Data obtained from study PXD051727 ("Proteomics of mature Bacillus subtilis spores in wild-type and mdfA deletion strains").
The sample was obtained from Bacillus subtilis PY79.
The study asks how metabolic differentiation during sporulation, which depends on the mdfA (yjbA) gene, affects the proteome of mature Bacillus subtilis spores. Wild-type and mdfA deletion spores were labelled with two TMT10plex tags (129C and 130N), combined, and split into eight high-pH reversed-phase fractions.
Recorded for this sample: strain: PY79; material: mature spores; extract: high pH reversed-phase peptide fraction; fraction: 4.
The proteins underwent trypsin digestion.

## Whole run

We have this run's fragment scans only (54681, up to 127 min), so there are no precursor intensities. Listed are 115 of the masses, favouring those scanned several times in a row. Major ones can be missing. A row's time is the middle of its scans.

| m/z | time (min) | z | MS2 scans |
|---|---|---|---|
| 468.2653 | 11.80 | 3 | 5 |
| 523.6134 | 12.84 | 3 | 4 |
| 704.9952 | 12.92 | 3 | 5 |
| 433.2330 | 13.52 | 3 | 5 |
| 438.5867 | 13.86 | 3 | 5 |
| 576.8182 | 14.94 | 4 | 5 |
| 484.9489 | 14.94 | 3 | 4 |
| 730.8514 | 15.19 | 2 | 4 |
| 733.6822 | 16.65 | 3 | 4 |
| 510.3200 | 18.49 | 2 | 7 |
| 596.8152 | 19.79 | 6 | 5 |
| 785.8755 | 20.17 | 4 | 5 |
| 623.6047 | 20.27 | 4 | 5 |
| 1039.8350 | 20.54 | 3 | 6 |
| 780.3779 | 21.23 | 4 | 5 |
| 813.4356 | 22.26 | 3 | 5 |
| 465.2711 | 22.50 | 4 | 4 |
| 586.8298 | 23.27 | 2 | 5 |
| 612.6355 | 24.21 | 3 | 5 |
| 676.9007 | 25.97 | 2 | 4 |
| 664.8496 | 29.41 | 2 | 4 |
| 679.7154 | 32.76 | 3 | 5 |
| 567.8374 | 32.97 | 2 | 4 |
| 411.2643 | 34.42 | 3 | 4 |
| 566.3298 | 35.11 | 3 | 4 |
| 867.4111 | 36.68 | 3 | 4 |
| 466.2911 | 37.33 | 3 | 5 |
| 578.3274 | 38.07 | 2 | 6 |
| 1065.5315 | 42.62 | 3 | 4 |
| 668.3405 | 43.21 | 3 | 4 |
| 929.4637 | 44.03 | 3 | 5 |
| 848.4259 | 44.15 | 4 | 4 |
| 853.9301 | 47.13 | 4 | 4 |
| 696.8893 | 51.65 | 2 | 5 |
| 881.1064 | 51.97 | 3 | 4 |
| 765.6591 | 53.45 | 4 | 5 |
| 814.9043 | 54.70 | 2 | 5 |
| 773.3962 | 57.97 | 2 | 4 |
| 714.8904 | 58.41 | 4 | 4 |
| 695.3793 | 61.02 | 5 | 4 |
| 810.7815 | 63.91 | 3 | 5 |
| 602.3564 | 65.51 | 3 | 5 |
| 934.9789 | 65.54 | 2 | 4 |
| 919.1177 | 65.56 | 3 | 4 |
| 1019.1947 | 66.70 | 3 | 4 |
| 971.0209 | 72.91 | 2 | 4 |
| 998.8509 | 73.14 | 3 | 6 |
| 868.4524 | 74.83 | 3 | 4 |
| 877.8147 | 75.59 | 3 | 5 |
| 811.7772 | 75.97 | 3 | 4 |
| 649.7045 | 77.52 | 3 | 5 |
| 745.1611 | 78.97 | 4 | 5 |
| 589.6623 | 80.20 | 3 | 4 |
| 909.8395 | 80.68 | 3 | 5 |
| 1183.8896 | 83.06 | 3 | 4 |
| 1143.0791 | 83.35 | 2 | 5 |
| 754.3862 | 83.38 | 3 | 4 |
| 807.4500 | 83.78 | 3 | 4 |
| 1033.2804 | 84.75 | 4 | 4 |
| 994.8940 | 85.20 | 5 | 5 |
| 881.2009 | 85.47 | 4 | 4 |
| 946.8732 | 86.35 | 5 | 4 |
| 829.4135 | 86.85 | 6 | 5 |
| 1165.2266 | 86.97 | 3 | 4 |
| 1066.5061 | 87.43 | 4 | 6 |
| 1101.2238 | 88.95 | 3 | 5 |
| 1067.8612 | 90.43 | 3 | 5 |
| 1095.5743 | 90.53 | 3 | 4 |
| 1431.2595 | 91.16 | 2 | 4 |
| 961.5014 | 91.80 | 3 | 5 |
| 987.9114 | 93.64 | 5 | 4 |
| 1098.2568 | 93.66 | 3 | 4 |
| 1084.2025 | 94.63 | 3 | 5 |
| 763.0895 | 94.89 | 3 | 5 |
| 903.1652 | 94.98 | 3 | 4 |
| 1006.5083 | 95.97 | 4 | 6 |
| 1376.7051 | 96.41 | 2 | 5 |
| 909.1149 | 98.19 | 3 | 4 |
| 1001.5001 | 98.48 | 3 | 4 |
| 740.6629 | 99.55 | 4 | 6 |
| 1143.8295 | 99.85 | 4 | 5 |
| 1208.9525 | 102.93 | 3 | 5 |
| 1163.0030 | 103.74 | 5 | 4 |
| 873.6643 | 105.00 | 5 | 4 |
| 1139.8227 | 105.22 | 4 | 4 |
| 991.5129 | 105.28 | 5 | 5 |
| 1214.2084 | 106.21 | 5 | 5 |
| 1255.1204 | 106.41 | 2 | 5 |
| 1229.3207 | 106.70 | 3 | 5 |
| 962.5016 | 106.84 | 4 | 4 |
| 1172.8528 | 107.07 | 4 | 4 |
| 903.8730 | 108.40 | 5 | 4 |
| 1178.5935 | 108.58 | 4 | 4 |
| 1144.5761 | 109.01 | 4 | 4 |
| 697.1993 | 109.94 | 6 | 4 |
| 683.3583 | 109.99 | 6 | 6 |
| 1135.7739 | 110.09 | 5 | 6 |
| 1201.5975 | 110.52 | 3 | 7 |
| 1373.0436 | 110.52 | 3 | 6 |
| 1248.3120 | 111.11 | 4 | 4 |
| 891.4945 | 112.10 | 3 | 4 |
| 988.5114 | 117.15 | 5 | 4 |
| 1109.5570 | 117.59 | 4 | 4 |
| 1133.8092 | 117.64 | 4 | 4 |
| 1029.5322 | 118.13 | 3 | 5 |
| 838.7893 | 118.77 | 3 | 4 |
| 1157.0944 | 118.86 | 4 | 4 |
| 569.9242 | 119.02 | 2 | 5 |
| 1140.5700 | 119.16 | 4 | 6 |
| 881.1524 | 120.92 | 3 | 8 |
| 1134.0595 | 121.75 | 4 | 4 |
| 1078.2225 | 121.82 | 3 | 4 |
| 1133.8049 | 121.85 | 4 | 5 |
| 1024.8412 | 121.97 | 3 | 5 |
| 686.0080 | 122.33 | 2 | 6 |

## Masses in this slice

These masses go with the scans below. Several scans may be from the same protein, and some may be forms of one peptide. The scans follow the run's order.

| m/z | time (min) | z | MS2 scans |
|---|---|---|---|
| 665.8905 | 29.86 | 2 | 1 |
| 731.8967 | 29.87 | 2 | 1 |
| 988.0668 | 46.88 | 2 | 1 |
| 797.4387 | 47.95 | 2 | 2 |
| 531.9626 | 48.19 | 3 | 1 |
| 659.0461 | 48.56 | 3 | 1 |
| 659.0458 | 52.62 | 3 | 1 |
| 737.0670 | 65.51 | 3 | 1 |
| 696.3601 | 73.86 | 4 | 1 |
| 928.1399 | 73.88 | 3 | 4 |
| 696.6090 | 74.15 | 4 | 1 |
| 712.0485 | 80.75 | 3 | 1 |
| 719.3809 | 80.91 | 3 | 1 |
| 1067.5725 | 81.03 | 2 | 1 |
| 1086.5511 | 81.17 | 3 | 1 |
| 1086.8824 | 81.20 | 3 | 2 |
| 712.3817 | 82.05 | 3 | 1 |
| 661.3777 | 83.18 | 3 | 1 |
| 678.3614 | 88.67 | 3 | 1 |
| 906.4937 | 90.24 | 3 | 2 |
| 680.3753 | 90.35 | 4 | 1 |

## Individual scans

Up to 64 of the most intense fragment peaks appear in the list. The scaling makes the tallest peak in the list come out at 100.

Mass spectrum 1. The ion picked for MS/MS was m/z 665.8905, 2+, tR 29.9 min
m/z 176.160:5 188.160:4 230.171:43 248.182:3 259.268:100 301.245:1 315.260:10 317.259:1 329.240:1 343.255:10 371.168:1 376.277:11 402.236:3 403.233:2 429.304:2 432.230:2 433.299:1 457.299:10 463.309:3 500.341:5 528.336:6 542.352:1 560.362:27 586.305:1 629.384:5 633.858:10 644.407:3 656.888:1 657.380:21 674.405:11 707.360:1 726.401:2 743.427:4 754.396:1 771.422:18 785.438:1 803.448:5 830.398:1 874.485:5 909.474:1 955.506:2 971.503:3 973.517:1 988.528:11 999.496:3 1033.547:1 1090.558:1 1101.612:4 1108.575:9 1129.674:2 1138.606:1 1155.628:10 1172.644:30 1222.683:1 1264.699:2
Assigned peaks: 376.277 -> y1 +K[+229.1629]; 463.309 -> y2 +S; 560.362 -> y3 +P; 674.405 -> y4 +N; 803.448 -> y5 +E; 874.485 -> y6 +A; 988.528 -> y7 +N; 343.255 -> b1 +[+229.1629]-I; 457.299 -> b2 +N; 528.336 -> b3 +A; 657.380 -> b4 +E; 771.422 -> b5 +N; 955.506 -> b7 +PS; 542.352 -> y3-H2O; 785.438 -> y5-H2O; 971.503 -> y7-NH3; 754.396 -> b5-NH3; 315.260 -> a1; 429.304 -> a2; 500.341 -> a3; 629.384 -> a4; 743.427 -> a5; 656.888 -> precursor-H2O(2+); 230.171 -> whole tag
What it could be:
1. [+229.1629]-INAENPSK[+229.1629] - very high, 99%
Source protein: Biotin carboxylase 1 (accC1, P49787)

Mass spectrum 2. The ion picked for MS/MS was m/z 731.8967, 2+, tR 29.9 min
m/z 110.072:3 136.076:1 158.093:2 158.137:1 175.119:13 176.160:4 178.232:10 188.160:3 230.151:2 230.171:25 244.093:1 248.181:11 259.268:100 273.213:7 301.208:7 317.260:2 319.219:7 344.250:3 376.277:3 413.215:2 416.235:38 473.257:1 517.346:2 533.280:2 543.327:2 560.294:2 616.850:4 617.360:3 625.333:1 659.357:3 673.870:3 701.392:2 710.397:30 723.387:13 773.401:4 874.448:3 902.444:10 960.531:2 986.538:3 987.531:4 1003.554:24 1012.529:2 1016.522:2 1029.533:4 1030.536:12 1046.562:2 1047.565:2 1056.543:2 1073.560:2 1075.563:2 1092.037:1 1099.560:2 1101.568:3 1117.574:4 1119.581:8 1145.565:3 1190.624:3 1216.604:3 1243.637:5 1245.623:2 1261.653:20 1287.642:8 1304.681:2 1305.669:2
Assigned peaks: no assignments
What it could be: unknown

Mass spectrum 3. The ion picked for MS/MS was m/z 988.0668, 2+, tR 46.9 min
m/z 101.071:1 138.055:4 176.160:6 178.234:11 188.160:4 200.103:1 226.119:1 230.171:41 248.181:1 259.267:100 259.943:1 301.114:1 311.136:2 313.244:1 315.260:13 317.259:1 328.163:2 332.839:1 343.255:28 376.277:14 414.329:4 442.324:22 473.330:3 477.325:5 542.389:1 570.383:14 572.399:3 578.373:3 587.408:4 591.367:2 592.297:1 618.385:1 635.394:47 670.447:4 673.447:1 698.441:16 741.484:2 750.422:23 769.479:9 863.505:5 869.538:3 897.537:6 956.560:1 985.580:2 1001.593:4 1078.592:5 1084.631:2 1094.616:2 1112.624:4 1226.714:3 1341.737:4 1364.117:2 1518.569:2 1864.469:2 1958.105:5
Assigned peaks: 376.277 -> y1 +K[+229.1629]; 477.325 -> y2 +T; 578.373 -> y3 +T; 635.394 -> y4 +G; 750.422 -> y5 +N[+0.9840]; 863.505 -> y6 +L; 1078.592 -> y8 +SQ; 343.255 -> b1 +[+229.1629]-L; 442.324 -> b2 +V; 570.383 -> b3 +Q; 698.441 -> b4 +Q; 769.479 -> b5 +A; 897.537 -> b6 +Q; 1112.624 -> b8 +SQ; 1094.616 -> b8-H2O; 315.260 -> a1; 414.329 -> a2; 542.389 -> a3; 670.447 -> a4; 741.484 -> a5; 869.538 -> a6; 1084.631 -> a8; 200.103 -> internal QA; 328.163 -> internal QQA; 101.071 -> Imm-Q; 230.171 -> whole tag
What it could be:
1. [+229.1629]-LVQQAQSQLN[+0.9840]GTTK[+229.1629] - very high, 99%
Source protein: Small, acid-soluble spore protein D (sspD, P04833)

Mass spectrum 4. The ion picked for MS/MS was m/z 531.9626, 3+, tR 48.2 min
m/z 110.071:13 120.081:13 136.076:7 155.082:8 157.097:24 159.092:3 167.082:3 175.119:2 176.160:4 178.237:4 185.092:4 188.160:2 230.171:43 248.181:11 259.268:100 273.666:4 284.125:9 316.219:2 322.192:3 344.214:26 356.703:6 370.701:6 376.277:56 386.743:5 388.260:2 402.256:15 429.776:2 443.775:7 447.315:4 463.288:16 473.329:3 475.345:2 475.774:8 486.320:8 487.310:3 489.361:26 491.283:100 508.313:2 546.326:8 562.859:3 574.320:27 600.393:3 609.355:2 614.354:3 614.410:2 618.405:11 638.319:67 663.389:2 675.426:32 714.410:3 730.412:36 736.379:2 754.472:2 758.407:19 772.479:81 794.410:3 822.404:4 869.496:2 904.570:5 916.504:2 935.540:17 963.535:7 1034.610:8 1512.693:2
Assigned peaks: 376.277 -> y1 +K[+229.1629]; 489.361 -> y2 +I; 618.405 -> y3 +E; 675.426 -> y4 +G; 772.479 -> y5 +P; 386.743 -> y5(2+); 344.214 -> b1 +[+229.1629]-N; 491.283 -> b2 +F; 638.319 -> b3 +M[+15.9949]; 822.404 -> b5 +PS; 600.393 -> y3-H2O; 754.472 -> y5-H2O; 574.320 -> b3-CH4SO; 758.407 -> b5-CH4SO; 316.219 -> a1; 463.288 -> a2; 794.410 -> a5; 155.082 -> internal PG; 157.097 -> internal PS-CO; 167.082 -> internal PS-H2O; 185.092 -> internal PS; 284.125 -> internal PGE; 120.081 -> Imm-F; 230.171 -> whole tag
What it could be:
1. [+229.1629]-NFM[+15.9949]PSPGEIK[+229.1629] - very high, 99%
Source protein: Biotin carboxylase 1 (accC1, P49787)

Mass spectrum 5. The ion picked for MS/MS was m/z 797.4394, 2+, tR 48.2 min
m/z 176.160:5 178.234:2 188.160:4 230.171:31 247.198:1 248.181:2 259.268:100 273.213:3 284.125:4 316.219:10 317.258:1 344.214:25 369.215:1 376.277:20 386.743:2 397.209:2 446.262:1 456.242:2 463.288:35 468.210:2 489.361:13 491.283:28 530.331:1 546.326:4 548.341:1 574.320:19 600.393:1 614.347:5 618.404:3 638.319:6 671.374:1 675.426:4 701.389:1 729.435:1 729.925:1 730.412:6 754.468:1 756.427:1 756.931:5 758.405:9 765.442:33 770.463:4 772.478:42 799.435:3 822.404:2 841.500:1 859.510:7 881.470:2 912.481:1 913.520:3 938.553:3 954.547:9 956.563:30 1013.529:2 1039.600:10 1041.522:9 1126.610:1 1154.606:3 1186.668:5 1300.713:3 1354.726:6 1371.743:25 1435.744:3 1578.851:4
The same neutral mass as scan 4, at another charge and at about the same time. The peaks in common include scan 4's b3, b5, y1, y2, y3, y4, y5 and y5(2+).
Assigned peaks: 376.277 -> y1 +K[+229.1629]; 489.361 -> y2 +I; 618.404 -> y3 +E; 675.426 -> y4 +G; 772.478 -> y5 +P; 386.743 -> y5(2+); 859.510 -> y6 +S; 956.563 -> y7 +P; 344.214 -> b1 +[+229.1629]-N; 491.283 -> b2 +F; 638.319 -> b3 +M[+15.9949]; 822.404 -> b5 +PS; 600.393 -> y3-H2O; 754.468 -> y5-H2O; 841.500 -> y6-H2O; 938.553 -> y7-H2O; 1039.600 -> y8-CH4SO; 1186.668 -> y9-CH4SO; 574.320 -> b3-CH4SO; 671.374 -> b4-CH4SO; 758.405 -> b5-CH4SO; 912.481 -> b7-CH4SO; 1041.522 -> b8-CH4SO; 1154.606 -> b9-CH4SO; 316.219 -> a1; 463.288 -> a2; 765.442 -> precursor-CH4SO(2+); 284.125 -> internal PGE; 397.209 -> internal PGEI; 468.210 -> internal PSPGE; 230.171 -> whole tag
What it could be:
1. [+229.1629]-NFM[+15.9949]PSPGEIK[+229.1629] - very high, 99%
Source protein: Biotin carboxylase 1 (accC1, P49787)

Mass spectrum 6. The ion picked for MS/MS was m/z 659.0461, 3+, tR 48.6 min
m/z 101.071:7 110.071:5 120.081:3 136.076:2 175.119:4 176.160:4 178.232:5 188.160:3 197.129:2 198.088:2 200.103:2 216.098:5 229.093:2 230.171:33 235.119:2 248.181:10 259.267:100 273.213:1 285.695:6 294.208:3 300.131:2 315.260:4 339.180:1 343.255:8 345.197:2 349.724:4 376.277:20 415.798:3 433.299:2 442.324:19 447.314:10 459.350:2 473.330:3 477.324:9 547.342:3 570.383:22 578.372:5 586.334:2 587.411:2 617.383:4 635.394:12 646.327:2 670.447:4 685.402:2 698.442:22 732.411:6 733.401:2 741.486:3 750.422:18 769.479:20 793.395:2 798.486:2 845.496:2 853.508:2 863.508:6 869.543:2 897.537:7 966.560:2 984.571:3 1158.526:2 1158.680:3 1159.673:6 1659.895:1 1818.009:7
Same neutral mass as scan 3, in a different charge state, but 2 min later. The peaks in common include that scan's b5, b6, y1, y2, y3, y4, y5 and y6.
Assigned peaks: 376.277 -> y1 +K[+229.1629]; 477.324 -> y2 +T; 578.372 -> y3 +T; 635.394 -> y4 +G; 750.422 -> y5 +N[+0.9840]; 863.508 -> y6 +L; 343.255 -> b1 +[+229.1629]-L; 442.324 -> b2 +V; 570.383 -> b3 +Q; 698.442 -> b4 +Q; 769.479 -> b5 +A; 897.537 -> b6 +Q; 984.571 -> b7 +S; 617.383 -> y4-H2O; 732.411 -> y5-H2O; 733.401 -> y5-NH3; 845.496 -> y6-H2O; 966.560 -> b7-H2O; 315.260 -> a1; 670.447 -> a4; 741.486 -> a5; 869.543 -> a6; 198.088 -> internal QS-H2O; 200.103 -> internal QA; 216.098 -> internal QS; 101.071 -> Imm-Q; 230.171 -> whole tag
What it could be:
1. [+229.1629]-LVQQAQSQLN[+0.9840]GTTK[+229.1629] - very high, 99%
Source protein: Small, acid-soluble spore protein D (sspD, P04833)

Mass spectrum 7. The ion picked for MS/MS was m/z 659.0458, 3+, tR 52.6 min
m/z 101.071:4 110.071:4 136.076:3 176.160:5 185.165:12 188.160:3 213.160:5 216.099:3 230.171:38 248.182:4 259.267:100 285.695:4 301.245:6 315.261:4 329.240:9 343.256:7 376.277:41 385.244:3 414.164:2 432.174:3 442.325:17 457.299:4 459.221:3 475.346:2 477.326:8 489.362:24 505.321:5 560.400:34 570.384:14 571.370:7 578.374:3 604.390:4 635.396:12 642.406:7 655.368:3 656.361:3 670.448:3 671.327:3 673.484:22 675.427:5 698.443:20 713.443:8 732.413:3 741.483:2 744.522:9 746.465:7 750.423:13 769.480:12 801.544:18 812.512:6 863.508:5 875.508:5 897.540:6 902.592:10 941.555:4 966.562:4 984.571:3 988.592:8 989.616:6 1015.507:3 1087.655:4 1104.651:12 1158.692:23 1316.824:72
Same precursor as scan 6, but 4 min later. The peaks in common include scan 6's b6, b7, y1, y2, y3, y4, y5 and y6.
Assigned peaks: 376.277 -> y1 +K[+229.1629]; 477.326 -> y2 +T; 578.374 -> y3 +T; 635.396 -> y4 +G; 750.423 -> y5 +N[+0.9840]; 863.508 -> y6 +L; 343.256 -> b1 +[+229.1629]-L; 442.325 -> b2 +V; 570.384 -> b3 +Q; 698.443 -> b4 +Q; 769.480 -> b5 +A; 897.540 -> b6 +Q; 984.571 -> b7 +S; 732.413 -> y5-H2O; 966.562 -> b7-H2O; 315.261 -> a1; 670.448 -> a4; 741.483 -> a5; 101.071 -> Imm-Q; 230.171 -> whole tag
What it could be:
1. [+229.1629]-LVQQAQSQLN[+0.9840]GTTK[+229.1629] - very high, 99%
Source protein: Small, acid-soluble spore protein D (sspD, P04833)

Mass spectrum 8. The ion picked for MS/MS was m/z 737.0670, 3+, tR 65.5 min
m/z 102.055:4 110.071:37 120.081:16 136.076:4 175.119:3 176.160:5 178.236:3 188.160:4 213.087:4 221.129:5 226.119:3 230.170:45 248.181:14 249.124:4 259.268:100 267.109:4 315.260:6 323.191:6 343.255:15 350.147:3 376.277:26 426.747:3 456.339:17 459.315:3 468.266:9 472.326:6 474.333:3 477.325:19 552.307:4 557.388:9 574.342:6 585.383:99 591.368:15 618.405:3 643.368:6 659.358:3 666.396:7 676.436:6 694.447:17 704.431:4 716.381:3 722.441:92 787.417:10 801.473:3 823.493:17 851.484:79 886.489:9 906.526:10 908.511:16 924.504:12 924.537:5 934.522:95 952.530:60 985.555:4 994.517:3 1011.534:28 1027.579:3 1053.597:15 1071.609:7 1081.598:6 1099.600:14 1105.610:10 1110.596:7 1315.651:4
Assigned peaks: 376.277 -> y1 +K[+229.1629]; 477.325 -> y2 +T; 591.368 -> y3 +N; 924.504 -> y6 +GEF; 1011.534 -> y7 +S; 1110.596 -> y8 +V; 343.255 -> b1 +[+229.1629]-L; 456.339 -> b2 +L; 585.383 -> b3 +E; 722.441 -> b4 +H; 851.484 -> b5 +E; 952.530 -> b6 +T; 1099.600 -> b7 +F; 459.315 -> y2-H2O; 574.342 -> y3-NH3; 704.431 -> b4-H2O; 934.522 -> b6-H2O; 1081.598 -> b7-H2O; 315.260 -> a1; 557.388 -> a3; 694.447 -> a4; 823.493 -> a5; 924.537 -> a6; 1071.609 -> a7; 221.129 -> internal TF-CO; 249.124 -> internal TF; 267.109 -> internal EH; 102.055 -> Imm-E; 110.071 -> Imm-H; 120.081 -> Imm-F; 230.170 -> whole tag
What it could be:
1. [+229.1629]-LLEHETFVSGEFNTK[+229.1629] - very high, 99%
Source protein: Biotin carboxylase 1 (accC1, P49787)

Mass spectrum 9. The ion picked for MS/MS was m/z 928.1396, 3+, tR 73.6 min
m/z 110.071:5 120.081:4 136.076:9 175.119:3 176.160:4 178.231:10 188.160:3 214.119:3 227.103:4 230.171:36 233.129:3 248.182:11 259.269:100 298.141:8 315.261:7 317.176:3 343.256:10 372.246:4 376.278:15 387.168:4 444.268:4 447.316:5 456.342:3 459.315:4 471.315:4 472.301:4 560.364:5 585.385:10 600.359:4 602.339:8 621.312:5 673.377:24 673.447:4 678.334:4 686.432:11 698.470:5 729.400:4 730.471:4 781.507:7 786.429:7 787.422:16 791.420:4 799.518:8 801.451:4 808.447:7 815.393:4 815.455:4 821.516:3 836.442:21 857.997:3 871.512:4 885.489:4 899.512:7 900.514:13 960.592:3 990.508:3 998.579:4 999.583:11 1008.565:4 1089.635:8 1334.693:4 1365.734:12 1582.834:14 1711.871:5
Assigned peaks: 376.278 -> y1 +K[+229.1629]; 447.316 -> y2 +A; 444.268 -> b2 +[+229.1629]-VD; 602.339 -> b4 +SA; 673.377 -> b5 +A; 836.442 -> b6 +Y; 990.508 -> b8 +PG; 730.471 -> y5-CH4SO; 1008.565 -> y7-CH4SO; 1365.734 -> y10-CH4SO; 808.447 -> a6; 136.076 -> Imm-Y; 230.171 -> whole tag
What it could be:
1. [+229.1629]-VDSAAYPGYSIPPYYDSM[+15.9949]IAK[+229.1629] - high, 90%
Source protein: Biotin carboxylase 1 (accC1, P49787)

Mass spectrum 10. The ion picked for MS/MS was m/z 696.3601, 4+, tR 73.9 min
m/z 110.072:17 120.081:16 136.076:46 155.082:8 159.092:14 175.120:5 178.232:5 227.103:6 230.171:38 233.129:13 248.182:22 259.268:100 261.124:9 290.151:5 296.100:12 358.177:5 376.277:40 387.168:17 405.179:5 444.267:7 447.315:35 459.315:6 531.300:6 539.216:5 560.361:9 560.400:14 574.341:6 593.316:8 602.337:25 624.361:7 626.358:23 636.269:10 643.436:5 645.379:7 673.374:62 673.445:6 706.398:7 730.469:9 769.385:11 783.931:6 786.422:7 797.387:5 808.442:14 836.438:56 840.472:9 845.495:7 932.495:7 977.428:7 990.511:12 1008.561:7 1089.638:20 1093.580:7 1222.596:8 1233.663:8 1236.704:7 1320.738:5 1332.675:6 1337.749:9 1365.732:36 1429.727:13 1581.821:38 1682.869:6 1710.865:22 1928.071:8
Same neutral mass as scan 9, at another charge and at about the same time. Recurring here: scan 9's b2, b4, b5, b6, b8, y1 and y2.
Assigned peaks: 376.277 -> y1 +K[+229.1629]; 447.315 -> y2 +A; 560.400 -> y3 +I; 1332.675 -> y9; 1429.727 -> y10 +P; 444.267 -> b2 +[+229.1629]-VD; 531.300 -> b3 +S; 602.337 -> b4 +A; 673.374 -> b5 +A; 836.438 -> b6 +Y; 990.511 -> b8 +PG; 1710.865 -> b14; 643.436 -> y4-CH4SO; 730.469 -> y5-CH4SO; 845.495 -> y6-CH4SO; 1008.561 -> y7-CH4SO; 1365.732 -> y10-CH4SO; 1222.596 -> b10-H2O; 574.341 -> a4; 645.379 -> a5; 808.442 -> a6; 1682.869 -> a14; 358.177 -> internal PPY; 405.179 -> internal PGYS; 539.216 -> internal PYYD; 636.269 -> internal PPYYD; 136.076 -> Imm-Y; 230.171 -> whole tag
What it could be:
1. [+229.1629]-VDSAAYPGYSIPPYYDSM[+15.9949]IAK[+229.1629] - very high, 99%
Source protein: Biotin carboxylase 1 (accC1, P49787)

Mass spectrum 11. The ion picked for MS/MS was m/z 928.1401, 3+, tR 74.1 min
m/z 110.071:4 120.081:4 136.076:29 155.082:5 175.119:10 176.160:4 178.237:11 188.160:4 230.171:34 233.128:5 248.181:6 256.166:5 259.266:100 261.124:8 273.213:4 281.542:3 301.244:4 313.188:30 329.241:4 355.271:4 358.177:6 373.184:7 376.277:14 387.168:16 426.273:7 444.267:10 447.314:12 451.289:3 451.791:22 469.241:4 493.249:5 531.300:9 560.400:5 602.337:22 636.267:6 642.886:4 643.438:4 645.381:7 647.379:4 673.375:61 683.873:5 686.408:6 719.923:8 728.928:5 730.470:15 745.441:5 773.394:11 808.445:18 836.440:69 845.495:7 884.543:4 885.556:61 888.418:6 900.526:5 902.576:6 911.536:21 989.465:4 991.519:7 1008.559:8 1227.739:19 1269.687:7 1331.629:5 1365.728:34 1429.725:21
The same precursor as scan 9. Shared peaks include scan 9's b2, b4, b5, b6, y1 and y2.
Assigned peaks: 376.277 -> y1 +K[+229.1629]; 447.314 -> y2 +A; 560.400 -> y3 +I; 1429.725 -> y10; 329.241 -> b1 +[+229.1629]-V; 444.267 -> b2 +D; 531.300 -> b3 +S; 602.337 -> b4 +A; 673.375 -> b5 +A; 836.440 -> b6 +Y; 643.438 -> y4-CH4SO; 730.470 -> y5-CH4SO; 845.495 -> y6-CH4SO; 1008.559 -> y7-CH4SO; 1365.728 -> y10-CH4SO; 301.244 -> a1; 645.381 -> a5; 808.445 -> a6; 358.177 -> internal PPY; 636.267 -> internal PPYYD; 136.076 -> Imm-Y; 230.171 -> whole tag
What it could be:
1. [+229.1629]-VDSAAYPGYSIPPYYDSM[+15.9949]IAK[+229.1629] - very high, 99%
Source protein: Biotin carboxylase 1 (accC1, P49787)

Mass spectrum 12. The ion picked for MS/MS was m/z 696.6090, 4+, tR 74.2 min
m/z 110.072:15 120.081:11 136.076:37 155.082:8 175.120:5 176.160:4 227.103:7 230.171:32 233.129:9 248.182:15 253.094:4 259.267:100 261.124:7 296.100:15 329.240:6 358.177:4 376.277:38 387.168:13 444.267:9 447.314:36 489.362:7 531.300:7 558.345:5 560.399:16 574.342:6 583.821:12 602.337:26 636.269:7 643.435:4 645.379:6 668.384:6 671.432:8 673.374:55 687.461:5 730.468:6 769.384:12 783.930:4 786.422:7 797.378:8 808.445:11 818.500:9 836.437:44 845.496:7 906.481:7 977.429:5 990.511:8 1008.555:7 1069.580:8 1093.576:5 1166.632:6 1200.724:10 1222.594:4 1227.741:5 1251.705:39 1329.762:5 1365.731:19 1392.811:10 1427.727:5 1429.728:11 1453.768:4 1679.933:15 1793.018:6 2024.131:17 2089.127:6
Assigned peaks: 376.277 -> y1 +K[+229.1629]; 447.314 -> y2 +A; 560.399 -> y3 +I; 1429.728 -> y10; 329.240 -> b1 +[+229.1629]-V; 444.267 -> b2 +D; 531.300 -> b3 +S; 602.337 -> b4 +A; 673.374 -> b5 +A; 836.437 -> b6 +Y; 990.511 -> b8 +PG; 643.435 -> y4-CH4SO; 730.468 -> y5-CH4SO; 845.496 -> y6-CH4SO; 1008.555 -> y7-CH4SO; 1365.731 -> y10-CH4SO; 1222.594 -> b10-H2O; 574.342 -> a4; 645.379 -> a5; 808.445 -> a6; 358.177 -> internal PPY; 636.269 -> internal PPYYD; 136.076 -> Imm-Y; 230.171 -> whole tag
What it could be:
1. [+229.1629]-VDSAAYPGYSIPPYYDSM[+15.9949]IAK[+229.1629] via the M+1 peak - very high, 99%
Source protein: Biotin carboxylase 1 (accC1, P49787)

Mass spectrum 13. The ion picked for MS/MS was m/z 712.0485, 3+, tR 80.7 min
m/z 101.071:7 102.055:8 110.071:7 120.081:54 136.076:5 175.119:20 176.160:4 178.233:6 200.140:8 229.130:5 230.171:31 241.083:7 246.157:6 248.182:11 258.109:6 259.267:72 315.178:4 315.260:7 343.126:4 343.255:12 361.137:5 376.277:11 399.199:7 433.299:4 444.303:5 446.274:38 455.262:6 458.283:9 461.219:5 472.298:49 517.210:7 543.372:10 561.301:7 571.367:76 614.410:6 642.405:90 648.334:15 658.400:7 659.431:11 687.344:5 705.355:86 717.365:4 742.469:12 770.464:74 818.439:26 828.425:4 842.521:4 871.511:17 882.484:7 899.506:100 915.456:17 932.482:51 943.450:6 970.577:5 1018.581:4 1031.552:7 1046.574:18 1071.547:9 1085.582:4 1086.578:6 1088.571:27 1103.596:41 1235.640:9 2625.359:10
Assigned peaks: 175.119 -> y1 +R; 246.157 -> y2 +A; 446.274 -> y4 +TV; 561.301 -> y5 +D; 648.334 -> y6 +S; 705.355 -> y7 +G; 818.439 -> y8 +L; 932.482 -> y9 +N; 1031.552 -> y10 +V; 1088.571 -> y11 +G; 1235.640 -> y12 +F; 343.255 -> b1 +[+229.1629]-L; 472.298 -> b2 +E; 571.367 -> b3 +V; 642.405 -> b4 +A; 770.464 -> b5 +Q; 899.506 -> b6 +E; 1046.574 -> b7 +F; 1103.596 -> b8 +G; 229.130 -> y2-NH3; 687.344 -> y7-H2O; 915.456 -> y9-NH3; 1071.547 -> y11-NH3; 882.484 -> b6-NH3; 1085.582 -> b8-H2O; 1086.578 -> b8-NH3; 315.260 -> a1; 444.303 -> a2; 543.372 -> a3; 614.410 -> a4; 742.469 -> a5; 871.511 -> a6; 1018.581 -> a7; 258.109 -> internal QE; 361.137 -> internal GSDT; 101.071 -> Imm-Q; 102.055 -> Imm-E; 120.081 -> Imm-F; 230.171 -> whole tag
What it could be:
1. [+229.1629]-LEVAQEFGVNLGSDTVAR - very high, 99%
Source protein: Small, acid-soluble spore protein D (sspD, P04833)

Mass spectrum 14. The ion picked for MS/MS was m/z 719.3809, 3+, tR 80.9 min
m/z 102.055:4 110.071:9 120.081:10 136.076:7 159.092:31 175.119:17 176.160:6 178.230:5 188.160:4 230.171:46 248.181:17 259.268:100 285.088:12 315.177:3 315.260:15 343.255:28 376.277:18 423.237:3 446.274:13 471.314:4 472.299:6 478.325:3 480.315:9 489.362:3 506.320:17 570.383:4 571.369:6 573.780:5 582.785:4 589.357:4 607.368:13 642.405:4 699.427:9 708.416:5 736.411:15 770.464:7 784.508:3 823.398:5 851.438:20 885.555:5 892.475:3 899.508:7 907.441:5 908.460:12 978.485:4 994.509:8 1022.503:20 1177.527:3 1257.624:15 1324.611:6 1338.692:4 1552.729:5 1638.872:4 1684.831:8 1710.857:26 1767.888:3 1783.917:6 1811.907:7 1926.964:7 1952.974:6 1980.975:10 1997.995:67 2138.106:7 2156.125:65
Assigned peaks: no assignments
What it could be: unassigned

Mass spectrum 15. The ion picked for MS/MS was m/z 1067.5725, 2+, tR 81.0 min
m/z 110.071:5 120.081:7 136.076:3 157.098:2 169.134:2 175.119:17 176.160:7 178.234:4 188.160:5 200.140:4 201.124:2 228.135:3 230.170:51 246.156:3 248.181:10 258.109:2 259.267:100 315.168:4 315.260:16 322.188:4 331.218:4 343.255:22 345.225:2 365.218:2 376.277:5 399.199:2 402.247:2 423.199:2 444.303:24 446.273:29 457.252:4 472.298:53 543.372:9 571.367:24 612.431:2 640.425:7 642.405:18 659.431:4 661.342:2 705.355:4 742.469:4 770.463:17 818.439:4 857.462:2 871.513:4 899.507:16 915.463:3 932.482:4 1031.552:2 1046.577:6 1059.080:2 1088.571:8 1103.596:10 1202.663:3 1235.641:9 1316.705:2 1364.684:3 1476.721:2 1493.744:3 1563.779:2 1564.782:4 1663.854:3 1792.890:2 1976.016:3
Same neutral mass as scan 13, in a different charge state and at about the same time. Shared peaks include scan 13's y2, y4, y7, y8, y9, y10, y11 and y12.
Assigned peaks: 175.119 -> y1 +R; 246.156 -> y2 +A; 345.225 -> y3 +V; 446.273 -> y4 +T; 705.355 -> y7 +GSD; 818.439 -> y8 +L; 932.482 -> y9 +N; 1031.552 -> y10 +V; 1088.571 -> y11 +G; 1235.641 -> y12 +F; 1364.684 -> y13 +E; 1563.779 -> y15 +AQ; 343.255 -> b1 +[+229.1629]-L; 472.298 -> b2 +E; 571.367 -> b3 +V; 642.405 -> b4 +A; 770.463 -> b5 +Q; 899.507 -> b6 +E; 1046.577 -> b7 +F; 1103.596 -> b8 +G; 1202.663 -> b9 +V; 1316.705 -> b10 +N; 915.463 -> y9-NH3; 315.260 -> a1; 444.303 -> a2; 543.372 -> a3; 742.469 -> a5; 871.513 -> a6; 157.098 -> internal GV; 200.140 -> internal NL-CO; 201.124 -> internal TV; 228.135 -> internal NL; 258.109 -> internal QE; 120.081 -> Imm-F; 230.170 -> whole tag; 1564.782 -> y15+i
What it could be:
1. [+229.1629]-LEVAQEFGVNLGSDTVAR - very high, 99%
Source protein: Small, acid-soluble spore protein D (sspD, P04833)

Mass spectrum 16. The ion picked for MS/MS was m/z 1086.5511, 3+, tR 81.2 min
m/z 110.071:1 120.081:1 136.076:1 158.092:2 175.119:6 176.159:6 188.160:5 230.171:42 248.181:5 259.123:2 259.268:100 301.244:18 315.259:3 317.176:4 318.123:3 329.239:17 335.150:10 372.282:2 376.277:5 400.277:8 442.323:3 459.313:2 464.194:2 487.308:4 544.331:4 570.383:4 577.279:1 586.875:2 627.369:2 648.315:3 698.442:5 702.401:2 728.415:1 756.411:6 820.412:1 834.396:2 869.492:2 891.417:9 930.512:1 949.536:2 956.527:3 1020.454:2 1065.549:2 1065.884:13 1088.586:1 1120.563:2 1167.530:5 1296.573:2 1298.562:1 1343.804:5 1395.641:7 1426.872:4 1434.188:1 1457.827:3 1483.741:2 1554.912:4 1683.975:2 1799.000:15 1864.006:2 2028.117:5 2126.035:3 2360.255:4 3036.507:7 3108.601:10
Assigned peaks: 175.119 -> y1 +R; 335.150 -> y2 +C[+57.0215]; 464.194 -> y3 +E; 577.279 -> y4 +I; 648.315 -> y5 +A; 834.396 -> y6 +W; 891.417 -> y7 +G; 1020.454 -> y8 +E; 1167.530 -> y9 +F; 1296.573 -> y10 +E; 1395.641 -> y11 +V; 329.239 -> b1 +[+229.1629]-V; 400.277 -> b2 +A; 487.308 -> b3 +S; 544.331 -> b4 +G; 820.412 -> b6 +M[+15.9949]E; 158.092 -> y1-NH3; 318.123 -> y2-NH3; 627.369 -> b5-CH4SO; 756.411 -> b6-CH4SO; 869.492 -> b7-CH4SO; 956.527 -> b8-CH4SO; 1426.872 -> b10-CH4SO; 1683.975 -> b12-CH4SO; 1799.000 -> b13-CH4SO; 2360.255 -> b18-CH4SO; 301.244 -> a1; 372.282 -> a2; 459.313 -> a3; 120.081 -> Imm-F; 230.171 -> whole tag
What it could be:
1. [+229.1629]-VASGM[+15.9949]ELSLK[+229.1629]QEDVEFEGWAIEC[+57.0215]R - very high, 99%
Source protein: Biotin carboxylase 1 (accC1, P49787)

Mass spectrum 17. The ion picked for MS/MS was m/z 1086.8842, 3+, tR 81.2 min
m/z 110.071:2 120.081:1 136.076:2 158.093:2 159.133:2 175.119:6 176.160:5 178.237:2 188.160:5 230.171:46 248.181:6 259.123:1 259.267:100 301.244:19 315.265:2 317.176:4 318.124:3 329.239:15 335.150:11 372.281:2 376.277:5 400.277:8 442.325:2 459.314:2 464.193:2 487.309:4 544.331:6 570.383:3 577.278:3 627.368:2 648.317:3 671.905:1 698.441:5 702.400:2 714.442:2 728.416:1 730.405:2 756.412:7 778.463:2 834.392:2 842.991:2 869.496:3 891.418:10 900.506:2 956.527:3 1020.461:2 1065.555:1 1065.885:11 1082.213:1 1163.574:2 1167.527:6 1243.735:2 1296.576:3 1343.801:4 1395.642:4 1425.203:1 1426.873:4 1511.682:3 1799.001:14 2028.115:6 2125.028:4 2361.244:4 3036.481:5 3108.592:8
Assigned peaks: 175.119 -> y1 +R; 335.150 -> y2 +C[+57.0215]; 464.193 -> y3 +E; 577.278 -> y4 +I; 648.317 -> y5 +A; 834.392 -> y6 +W; 891.418 -> y7 +G; 1020.461 -> y8 +E; 1167.527 -> y9 +F; 1296.576 -> y10 +E; 1395.642 -> y11 +V; 2125.028 -> y15; 329.239 -> b1 +[+229.1629]-V; 400.277 -> b2 +A; 487.309 -> b3 +S; 544.331 -> b4 +G; 158.093 -> y1-NH3; 318.124 -> y2-NH3; 627.368 -> b5-CH4SO; 756.412 -> b6-CH4SO; 869.496 -> b7-CH4SO; 956.527 -> b8-CH4SO; 1426.873 -> b10-CH4SO; 1799.001 -> b13-CH4SO; 301.244 -> a1; 372.281 -> a2; 459.314 -> a3; 120.081 -> Imm-F; 230.171 -> whole tag
What it could be:
1. [+229.1629]-VASGM[+15.9949]ELSLK[+229.1629]QEDVEFEGWAIEC[+57.0215]R via the M+1 peak - very high, 98%
Source protein: Biotin carboxylase 1 (accC1, P49787)

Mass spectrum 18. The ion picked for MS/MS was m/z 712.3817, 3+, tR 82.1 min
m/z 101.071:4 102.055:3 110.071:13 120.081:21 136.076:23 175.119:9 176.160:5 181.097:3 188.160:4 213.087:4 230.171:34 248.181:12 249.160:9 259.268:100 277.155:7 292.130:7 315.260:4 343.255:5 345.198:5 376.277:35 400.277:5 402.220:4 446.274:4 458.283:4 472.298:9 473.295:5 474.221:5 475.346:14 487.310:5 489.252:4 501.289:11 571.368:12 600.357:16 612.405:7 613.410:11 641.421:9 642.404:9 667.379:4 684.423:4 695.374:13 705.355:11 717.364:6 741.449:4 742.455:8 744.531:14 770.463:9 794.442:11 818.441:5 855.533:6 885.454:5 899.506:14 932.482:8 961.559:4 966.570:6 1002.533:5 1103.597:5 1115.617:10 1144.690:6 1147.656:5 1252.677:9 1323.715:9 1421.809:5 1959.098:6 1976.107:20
Assigned peaks: 175.119 -> y1 +R; 446.274 -> y4 +TVA; 705.355 -> y7 +GSD; 818.441 -> y8 +L; 932.482 -> y9 +N; 343.255 -> b1 +[+229.1629]-L; 472.298 -> b2 +E; 571.368 -> b3 +V; 642.404 -> b4 +A; 770.463 -> b5 +Q; 899.506 -> b6 +E; 1103.597 -> b8 +FG; 315.260 -> a1; 101.071 -> Imm-Q; 102.055 -> Imm-E; 120.081 -> Imm-F; 230.171 -> whole tag
What it could be:
1. [+229.1629]-LEVAQEFGVNLGSDTVAR via the M+1 peak - very high, 99%
Source protein: Small, acid-soluble spore protein D (sspD, P04833)

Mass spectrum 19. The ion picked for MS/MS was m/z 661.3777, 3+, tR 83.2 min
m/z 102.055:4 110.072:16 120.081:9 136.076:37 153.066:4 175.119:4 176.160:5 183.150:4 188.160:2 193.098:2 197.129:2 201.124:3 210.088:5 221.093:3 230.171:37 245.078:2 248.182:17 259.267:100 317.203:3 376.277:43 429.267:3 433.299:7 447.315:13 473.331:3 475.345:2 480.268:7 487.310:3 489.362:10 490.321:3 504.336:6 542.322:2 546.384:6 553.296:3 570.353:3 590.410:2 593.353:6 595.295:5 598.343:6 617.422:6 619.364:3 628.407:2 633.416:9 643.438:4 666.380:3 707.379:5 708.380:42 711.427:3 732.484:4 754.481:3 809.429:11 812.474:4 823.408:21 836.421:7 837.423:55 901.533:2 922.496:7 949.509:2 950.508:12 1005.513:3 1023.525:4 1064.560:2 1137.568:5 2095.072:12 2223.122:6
Assigned peaks: 376.277 -> y1 +K[+229.1629]; 447.315 -> y2 +A; 546.384 -> y3 +V; 633.416 -> y4 +S; 732.484 -> y5 +V; 595.295 -> b3 +[+229.1629]-DSY; 708.380 -> b4 +L; 823.408 -> b5 +N[+0.9840]; 1023.525 -> b7 +VT; 1137.568 -> b8 +N; 1005.513 -> b7-H2O; 317.203 -> a1; 136.076 -> Imm-Y; 230.171 -> whole tag
What it could be:
1. [+229.1629]-DSYLN[+0.9840]VTNIVSVAK[+229.1629] - very high, 98%
Source protein: Biotin carboxylase 1 (accC1, P49787)

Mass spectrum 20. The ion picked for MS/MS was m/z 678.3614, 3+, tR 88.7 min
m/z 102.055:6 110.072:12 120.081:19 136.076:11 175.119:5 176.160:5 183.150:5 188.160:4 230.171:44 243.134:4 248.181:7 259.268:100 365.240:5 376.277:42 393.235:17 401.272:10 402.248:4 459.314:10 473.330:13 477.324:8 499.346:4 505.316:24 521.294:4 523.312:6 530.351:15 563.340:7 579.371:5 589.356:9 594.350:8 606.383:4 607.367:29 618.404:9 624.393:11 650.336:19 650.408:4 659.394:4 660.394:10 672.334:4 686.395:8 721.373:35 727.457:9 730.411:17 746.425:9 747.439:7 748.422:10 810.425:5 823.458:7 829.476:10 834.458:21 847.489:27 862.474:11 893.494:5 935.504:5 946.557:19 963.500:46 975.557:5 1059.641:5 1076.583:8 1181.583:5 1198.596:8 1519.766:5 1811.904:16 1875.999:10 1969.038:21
Assigned peaks: 376.277 -> y1 +K[+229.1629]; 523.312 -> y2 +M[+15.9949]; 594.350 -> y3 +A; 810.425 -> y5 +SE; 393.235 -> b1 +[+229.1629]-Y; 521.294 -> b2 +Q; 650.336 -> b3 +E; 721.373 -> b4 +A; 834.458 -> b5 +L; 963.500 -> b6 +E; 1076.583 -> b7 +L; 459.314 -> y2-CH4SO; 530.351 -> y3-CH4SO; 659.394 -> y4-CH4SO; 746.425 -> y5-CH4SO; 893.494 -> y6-CH4SO; 365.240 -> a1; 935.504 -> a6; 102.055 -> Imm-E; 120.081 -> Imm-F; 136.076 -> Imm-Y; 230.171 -> whole tag
What it could be:
1. [+229.1629]-YQEALELFSEAM[+15.9949]K[+229.1629] - very high, 99%
Source protein: TPR repeat-containing protein YsoA (ysoA, P94569)

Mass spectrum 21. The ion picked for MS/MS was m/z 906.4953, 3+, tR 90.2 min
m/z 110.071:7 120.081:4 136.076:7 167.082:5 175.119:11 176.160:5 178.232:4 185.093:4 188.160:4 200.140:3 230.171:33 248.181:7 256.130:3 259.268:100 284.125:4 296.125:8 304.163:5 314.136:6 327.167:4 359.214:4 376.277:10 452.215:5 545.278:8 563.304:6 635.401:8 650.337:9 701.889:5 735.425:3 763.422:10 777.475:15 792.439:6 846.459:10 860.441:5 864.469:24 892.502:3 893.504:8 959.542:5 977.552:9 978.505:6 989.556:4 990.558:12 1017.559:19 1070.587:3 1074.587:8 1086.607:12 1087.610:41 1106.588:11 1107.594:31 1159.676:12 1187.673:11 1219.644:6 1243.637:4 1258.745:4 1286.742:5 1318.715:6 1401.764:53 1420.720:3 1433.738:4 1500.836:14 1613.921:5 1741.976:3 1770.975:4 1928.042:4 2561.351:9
Assigned peaks: 175.119 -> y1 +R; 635.401 -> y5; 777.475 -> y7 +AA; 892.502 -> y8 +D; 989.556 -> y9 +P; 1086.607 -> y10 +P; 563.304 -> b3 +[+229.1629]-FGE; 650.337 -> b4 +S; 763.422 -> b5 +L; 864.469 -> b6 +T; 977.552 -> b7 +I; 1106.588 -> b8 +E; 846.459 -> b6-H2O; 959.542 -> b7-H2O; 735.425 -> a5; 284.125 -> internal PDA; 296.125 -> internal EPS-H2O; 314.136 -> internal EPS; 452.215 -> internal PPDAA; 110.071 -> Imm-H; 120.081 -> Imm-F; 230.171 -> whole tag
What it could be:
1. [+229.1629]-FGESLTIEPSEIVPPDAAPILHR - very high, 99%
Source protein: TPR repeat-containing protein YsoA (ysoA, P94569)
Probable co-eluting peptide: [+229.1629]-EANK[+229.1629]DGLVDVLQGEYNLLNR [z=3] - 792.439 -> y6; 978.505 -> y8; 1219.644 -> y10; 1318.715 -> y11; 1433.738 -> y12

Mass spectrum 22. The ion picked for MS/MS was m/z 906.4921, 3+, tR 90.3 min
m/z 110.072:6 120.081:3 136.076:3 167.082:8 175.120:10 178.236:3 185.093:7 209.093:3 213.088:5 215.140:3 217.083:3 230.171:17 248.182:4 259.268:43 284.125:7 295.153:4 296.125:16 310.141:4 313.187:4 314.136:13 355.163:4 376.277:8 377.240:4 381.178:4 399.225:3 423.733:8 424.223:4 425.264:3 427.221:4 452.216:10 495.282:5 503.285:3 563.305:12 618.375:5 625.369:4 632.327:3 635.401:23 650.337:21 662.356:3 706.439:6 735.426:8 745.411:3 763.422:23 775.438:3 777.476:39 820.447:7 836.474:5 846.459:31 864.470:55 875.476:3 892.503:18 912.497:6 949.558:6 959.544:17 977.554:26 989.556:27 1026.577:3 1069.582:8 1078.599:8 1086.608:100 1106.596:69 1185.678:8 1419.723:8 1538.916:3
The same precursor as scan 21 and at about the same time. Shared peaks include scan 21's b7, b8, y1, y5, y7, y8, y9 and y10.
Assigned peaks: 175.120 -> y1 +R; 425.264 -> y3 +LH; 635.401 -> y5 +PI; 706.439 -> y6 +A; 777.476 -> y7 +A; 892.503 -> y8 +D; 989.556 -> y9 +P; 495.282 -> y9(2+); 1086.608 -> y10 +P; 1185.678 -> y11 +V; 377.240 -> b1 +[+229.1629]-F; 563.305 -> b3 +GE; 650.337 -> b4 +S; 763.422 -> b5 +L; 864.470 -> b6 +T; 977.554 -> b7 +I; 1106.596 -> b8 +E; 1419.723 -> b11 +PSE; 295.153 -> y2-NH3; 618.375 -> y5-NH3; 875.476 -> y8-NH3; 1069.582 -> y10-NH3; 632.327 -> b4-H2O; 745.411 -> b5-H2O; 846.459 -> b6-H2O; 959.544 -> b7-H2O; 735.426 -> a5; 836.474 -> a6; 949.558 -> a7; 1078.599 -> a8; 167.082 -> internal PS-H2O; 185.093 -> internal PS; 213.088 -> internal PD; 215.140 -> internal LT; 217.083 -> internal ES; 284.125 -> internal PDA; 296.125 -> internal EPS-H2O; 310.141 -> internal PPD; 314.136 -> internal EPS; 355.163 -> internal PDAA; 381.178 -> internal PPDA; 427.221 -> internal IEPS; 452.216 -> internal PPDAA; 110.072 -> Imm-H; 120.081 -> Imm-F; 230.171 -> whole tag
What it could be:
1. [+229.1629]-FGESLTIEPSEIVPPDAAPILHR - very high, 99%
Source protein: TPR repeat-containing protein YsoA (ysoA, P94569)

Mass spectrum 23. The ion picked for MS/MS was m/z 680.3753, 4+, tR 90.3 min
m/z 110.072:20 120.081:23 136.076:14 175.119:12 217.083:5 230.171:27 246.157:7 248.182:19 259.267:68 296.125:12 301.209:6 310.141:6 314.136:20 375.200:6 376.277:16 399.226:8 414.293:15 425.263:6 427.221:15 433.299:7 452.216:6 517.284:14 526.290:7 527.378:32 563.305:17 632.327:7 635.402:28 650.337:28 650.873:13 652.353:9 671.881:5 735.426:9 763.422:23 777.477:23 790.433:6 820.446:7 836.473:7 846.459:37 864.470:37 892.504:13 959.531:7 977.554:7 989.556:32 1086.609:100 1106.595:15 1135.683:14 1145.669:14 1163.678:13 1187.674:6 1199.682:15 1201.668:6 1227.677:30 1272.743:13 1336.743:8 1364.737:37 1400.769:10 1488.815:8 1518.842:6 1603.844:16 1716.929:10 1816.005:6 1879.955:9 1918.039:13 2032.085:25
Assigned peaks: 175.119 -> y1 +R; 425.263 -> y3 +LH; 635.402 -> y5 +PI; 777.477 -> y7 +AA; 892.504 -> y8 +D; 989.556 -> y9 +P; 1086.609 -> y10 +P; 563.305 -> b3 +[+229.1629]-FGE; 650.337 -> b4 +S; 763.422 -> b5 +L; 864.470 -> b6 +T; 977.554 -> b7 +I; 1106.595 -> b8 +E; 632.327 -> b4-H2O; 846.459 -> b6-H2O; 735.426 -> a5; 836.473 -> a6; 217.083 -> internal ES; 296.125 -> internal EPS-H2O; 310.141 -> internal PPD; 314.136 -> internal EPS; 427.221 -> internal IEPS; 452.216 -> internal PPDAA; 526.290 -> internal PSEIV; 110.072 -> Imm-H; 120.081 -> Imm-F; 230.171 -> whole tag
What it could be:
1. [+229.1629]-FGESLTIEPSEIVPPDAAPILHR via the M+1 peak - very high, 99%
Source protein: TPR repeat-containing protein YsoA (ysoA, P94569)

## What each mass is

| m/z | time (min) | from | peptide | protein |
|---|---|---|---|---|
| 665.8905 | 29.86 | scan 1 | [+229.1629]-INAENPSK[+229.1629] | accC1 |
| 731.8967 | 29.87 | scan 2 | unknown | - |
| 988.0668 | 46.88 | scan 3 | [+229.1629]-LVQQAQSQLN[+0.9840]GTTK[+229.1629] | sspD |
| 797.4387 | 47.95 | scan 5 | [+229.1629]-NFM[+15.9949]PSPGEIK[+229.1629] | accC1 |
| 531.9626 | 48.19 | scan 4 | [+229.1629]-NFM[+15.9949]PSPGEIK[+229.1629] | accC1 |
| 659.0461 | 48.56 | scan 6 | [+229.1629]-LVQQAQSQLN[+0.9840]GTTK[+229.1629] | sspD |
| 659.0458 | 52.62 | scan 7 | [+229.1629]-LVQQAQSQLN[+0.9840]GTTK[+229.1629] | sspD |
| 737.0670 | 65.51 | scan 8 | [+229.1629]-LLEHETFVSGEFNTK[+229.1629] | accC1 |
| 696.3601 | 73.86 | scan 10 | [+229.1629]-VDSAAYPGYSIPPYYDSM[+15.9949]IAK[+229.1629] | accC1 |
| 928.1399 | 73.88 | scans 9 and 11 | [+229.1629]-VDSAAYPGYSIPPYYDSM[+15.9949]IAK[+229.1629] | accC1 |
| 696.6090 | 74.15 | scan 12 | [+229.1629]-VDSAAYPGYSIPPYYDSM[+15.9949]IAK[+229.1629] via the M+1 peak | accC1 |
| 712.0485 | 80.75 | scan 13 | [+229.1629]-LEVAQEFGVNLGSDTVAR | sspD |
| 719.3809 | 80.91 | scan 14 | unknown | - |
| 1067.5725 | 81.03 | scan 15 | [+229.1629]-LEVAQEFGVNLGSDTVAR | sspD |
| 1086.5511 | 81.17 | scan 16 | [+229.1629]-VASGM[+15.9949]ELSLK[+229.1629]QEDVEFEGWAIEC[+57.0215]R | accC1 |
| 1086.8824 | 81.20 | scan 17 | [+229.1629]-VASGM[+15.9949]ELSLK[+229.1629]QEDVEFEGWAIEC[+57.0215]R via the M+1 peak | accC1 |
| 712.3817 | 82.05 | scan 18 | [+229.1629]-LEVAQEFGVNLGSDTVAR via the M+1 peak | sspD |
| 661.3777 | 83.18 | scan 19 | [+229.1629]-DSYLN[+0.9840]VTNIVSVAK[+229.1629] | accC1 |
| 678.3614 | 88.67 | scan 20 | [+229.1629]-YQEALELFSEAM[+15.9949]K[+229.1629] | ysoA |
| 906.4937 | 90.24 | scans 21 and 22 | [+229.1629]-FGESLTIEPSEIVPPDAAPILHR | ysoA |
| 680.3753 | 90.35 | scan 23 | [+229.1629]-FGESLTIEPSEIVPPDAAPILHR via the M+1 peak | ysoA |

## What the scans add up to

- Scans 1, 4, 5, 8, 9, 10, 11, 12, 16, 17 and 19: 6 peptides of Biotin carboxylase 1 (accC1, P49787). These scans cover residues 58-71, 316-357, 369-389 and 426-440 of its 450 residues.
- Scans 3, 6, 7, 13, 15 and 18: 2 peptides of Small, acid-soluble spore protein D (sspD, P04833). These scans cover residues 21-38 and 51-64 of its 64 residues.
- Scans 20, 21, 22 and 23: 2 peptides of TPR repeat-containing protein YsoA (ysoA, P94569). These scans cover residues 33-45 and 220-242 of its 334 residues.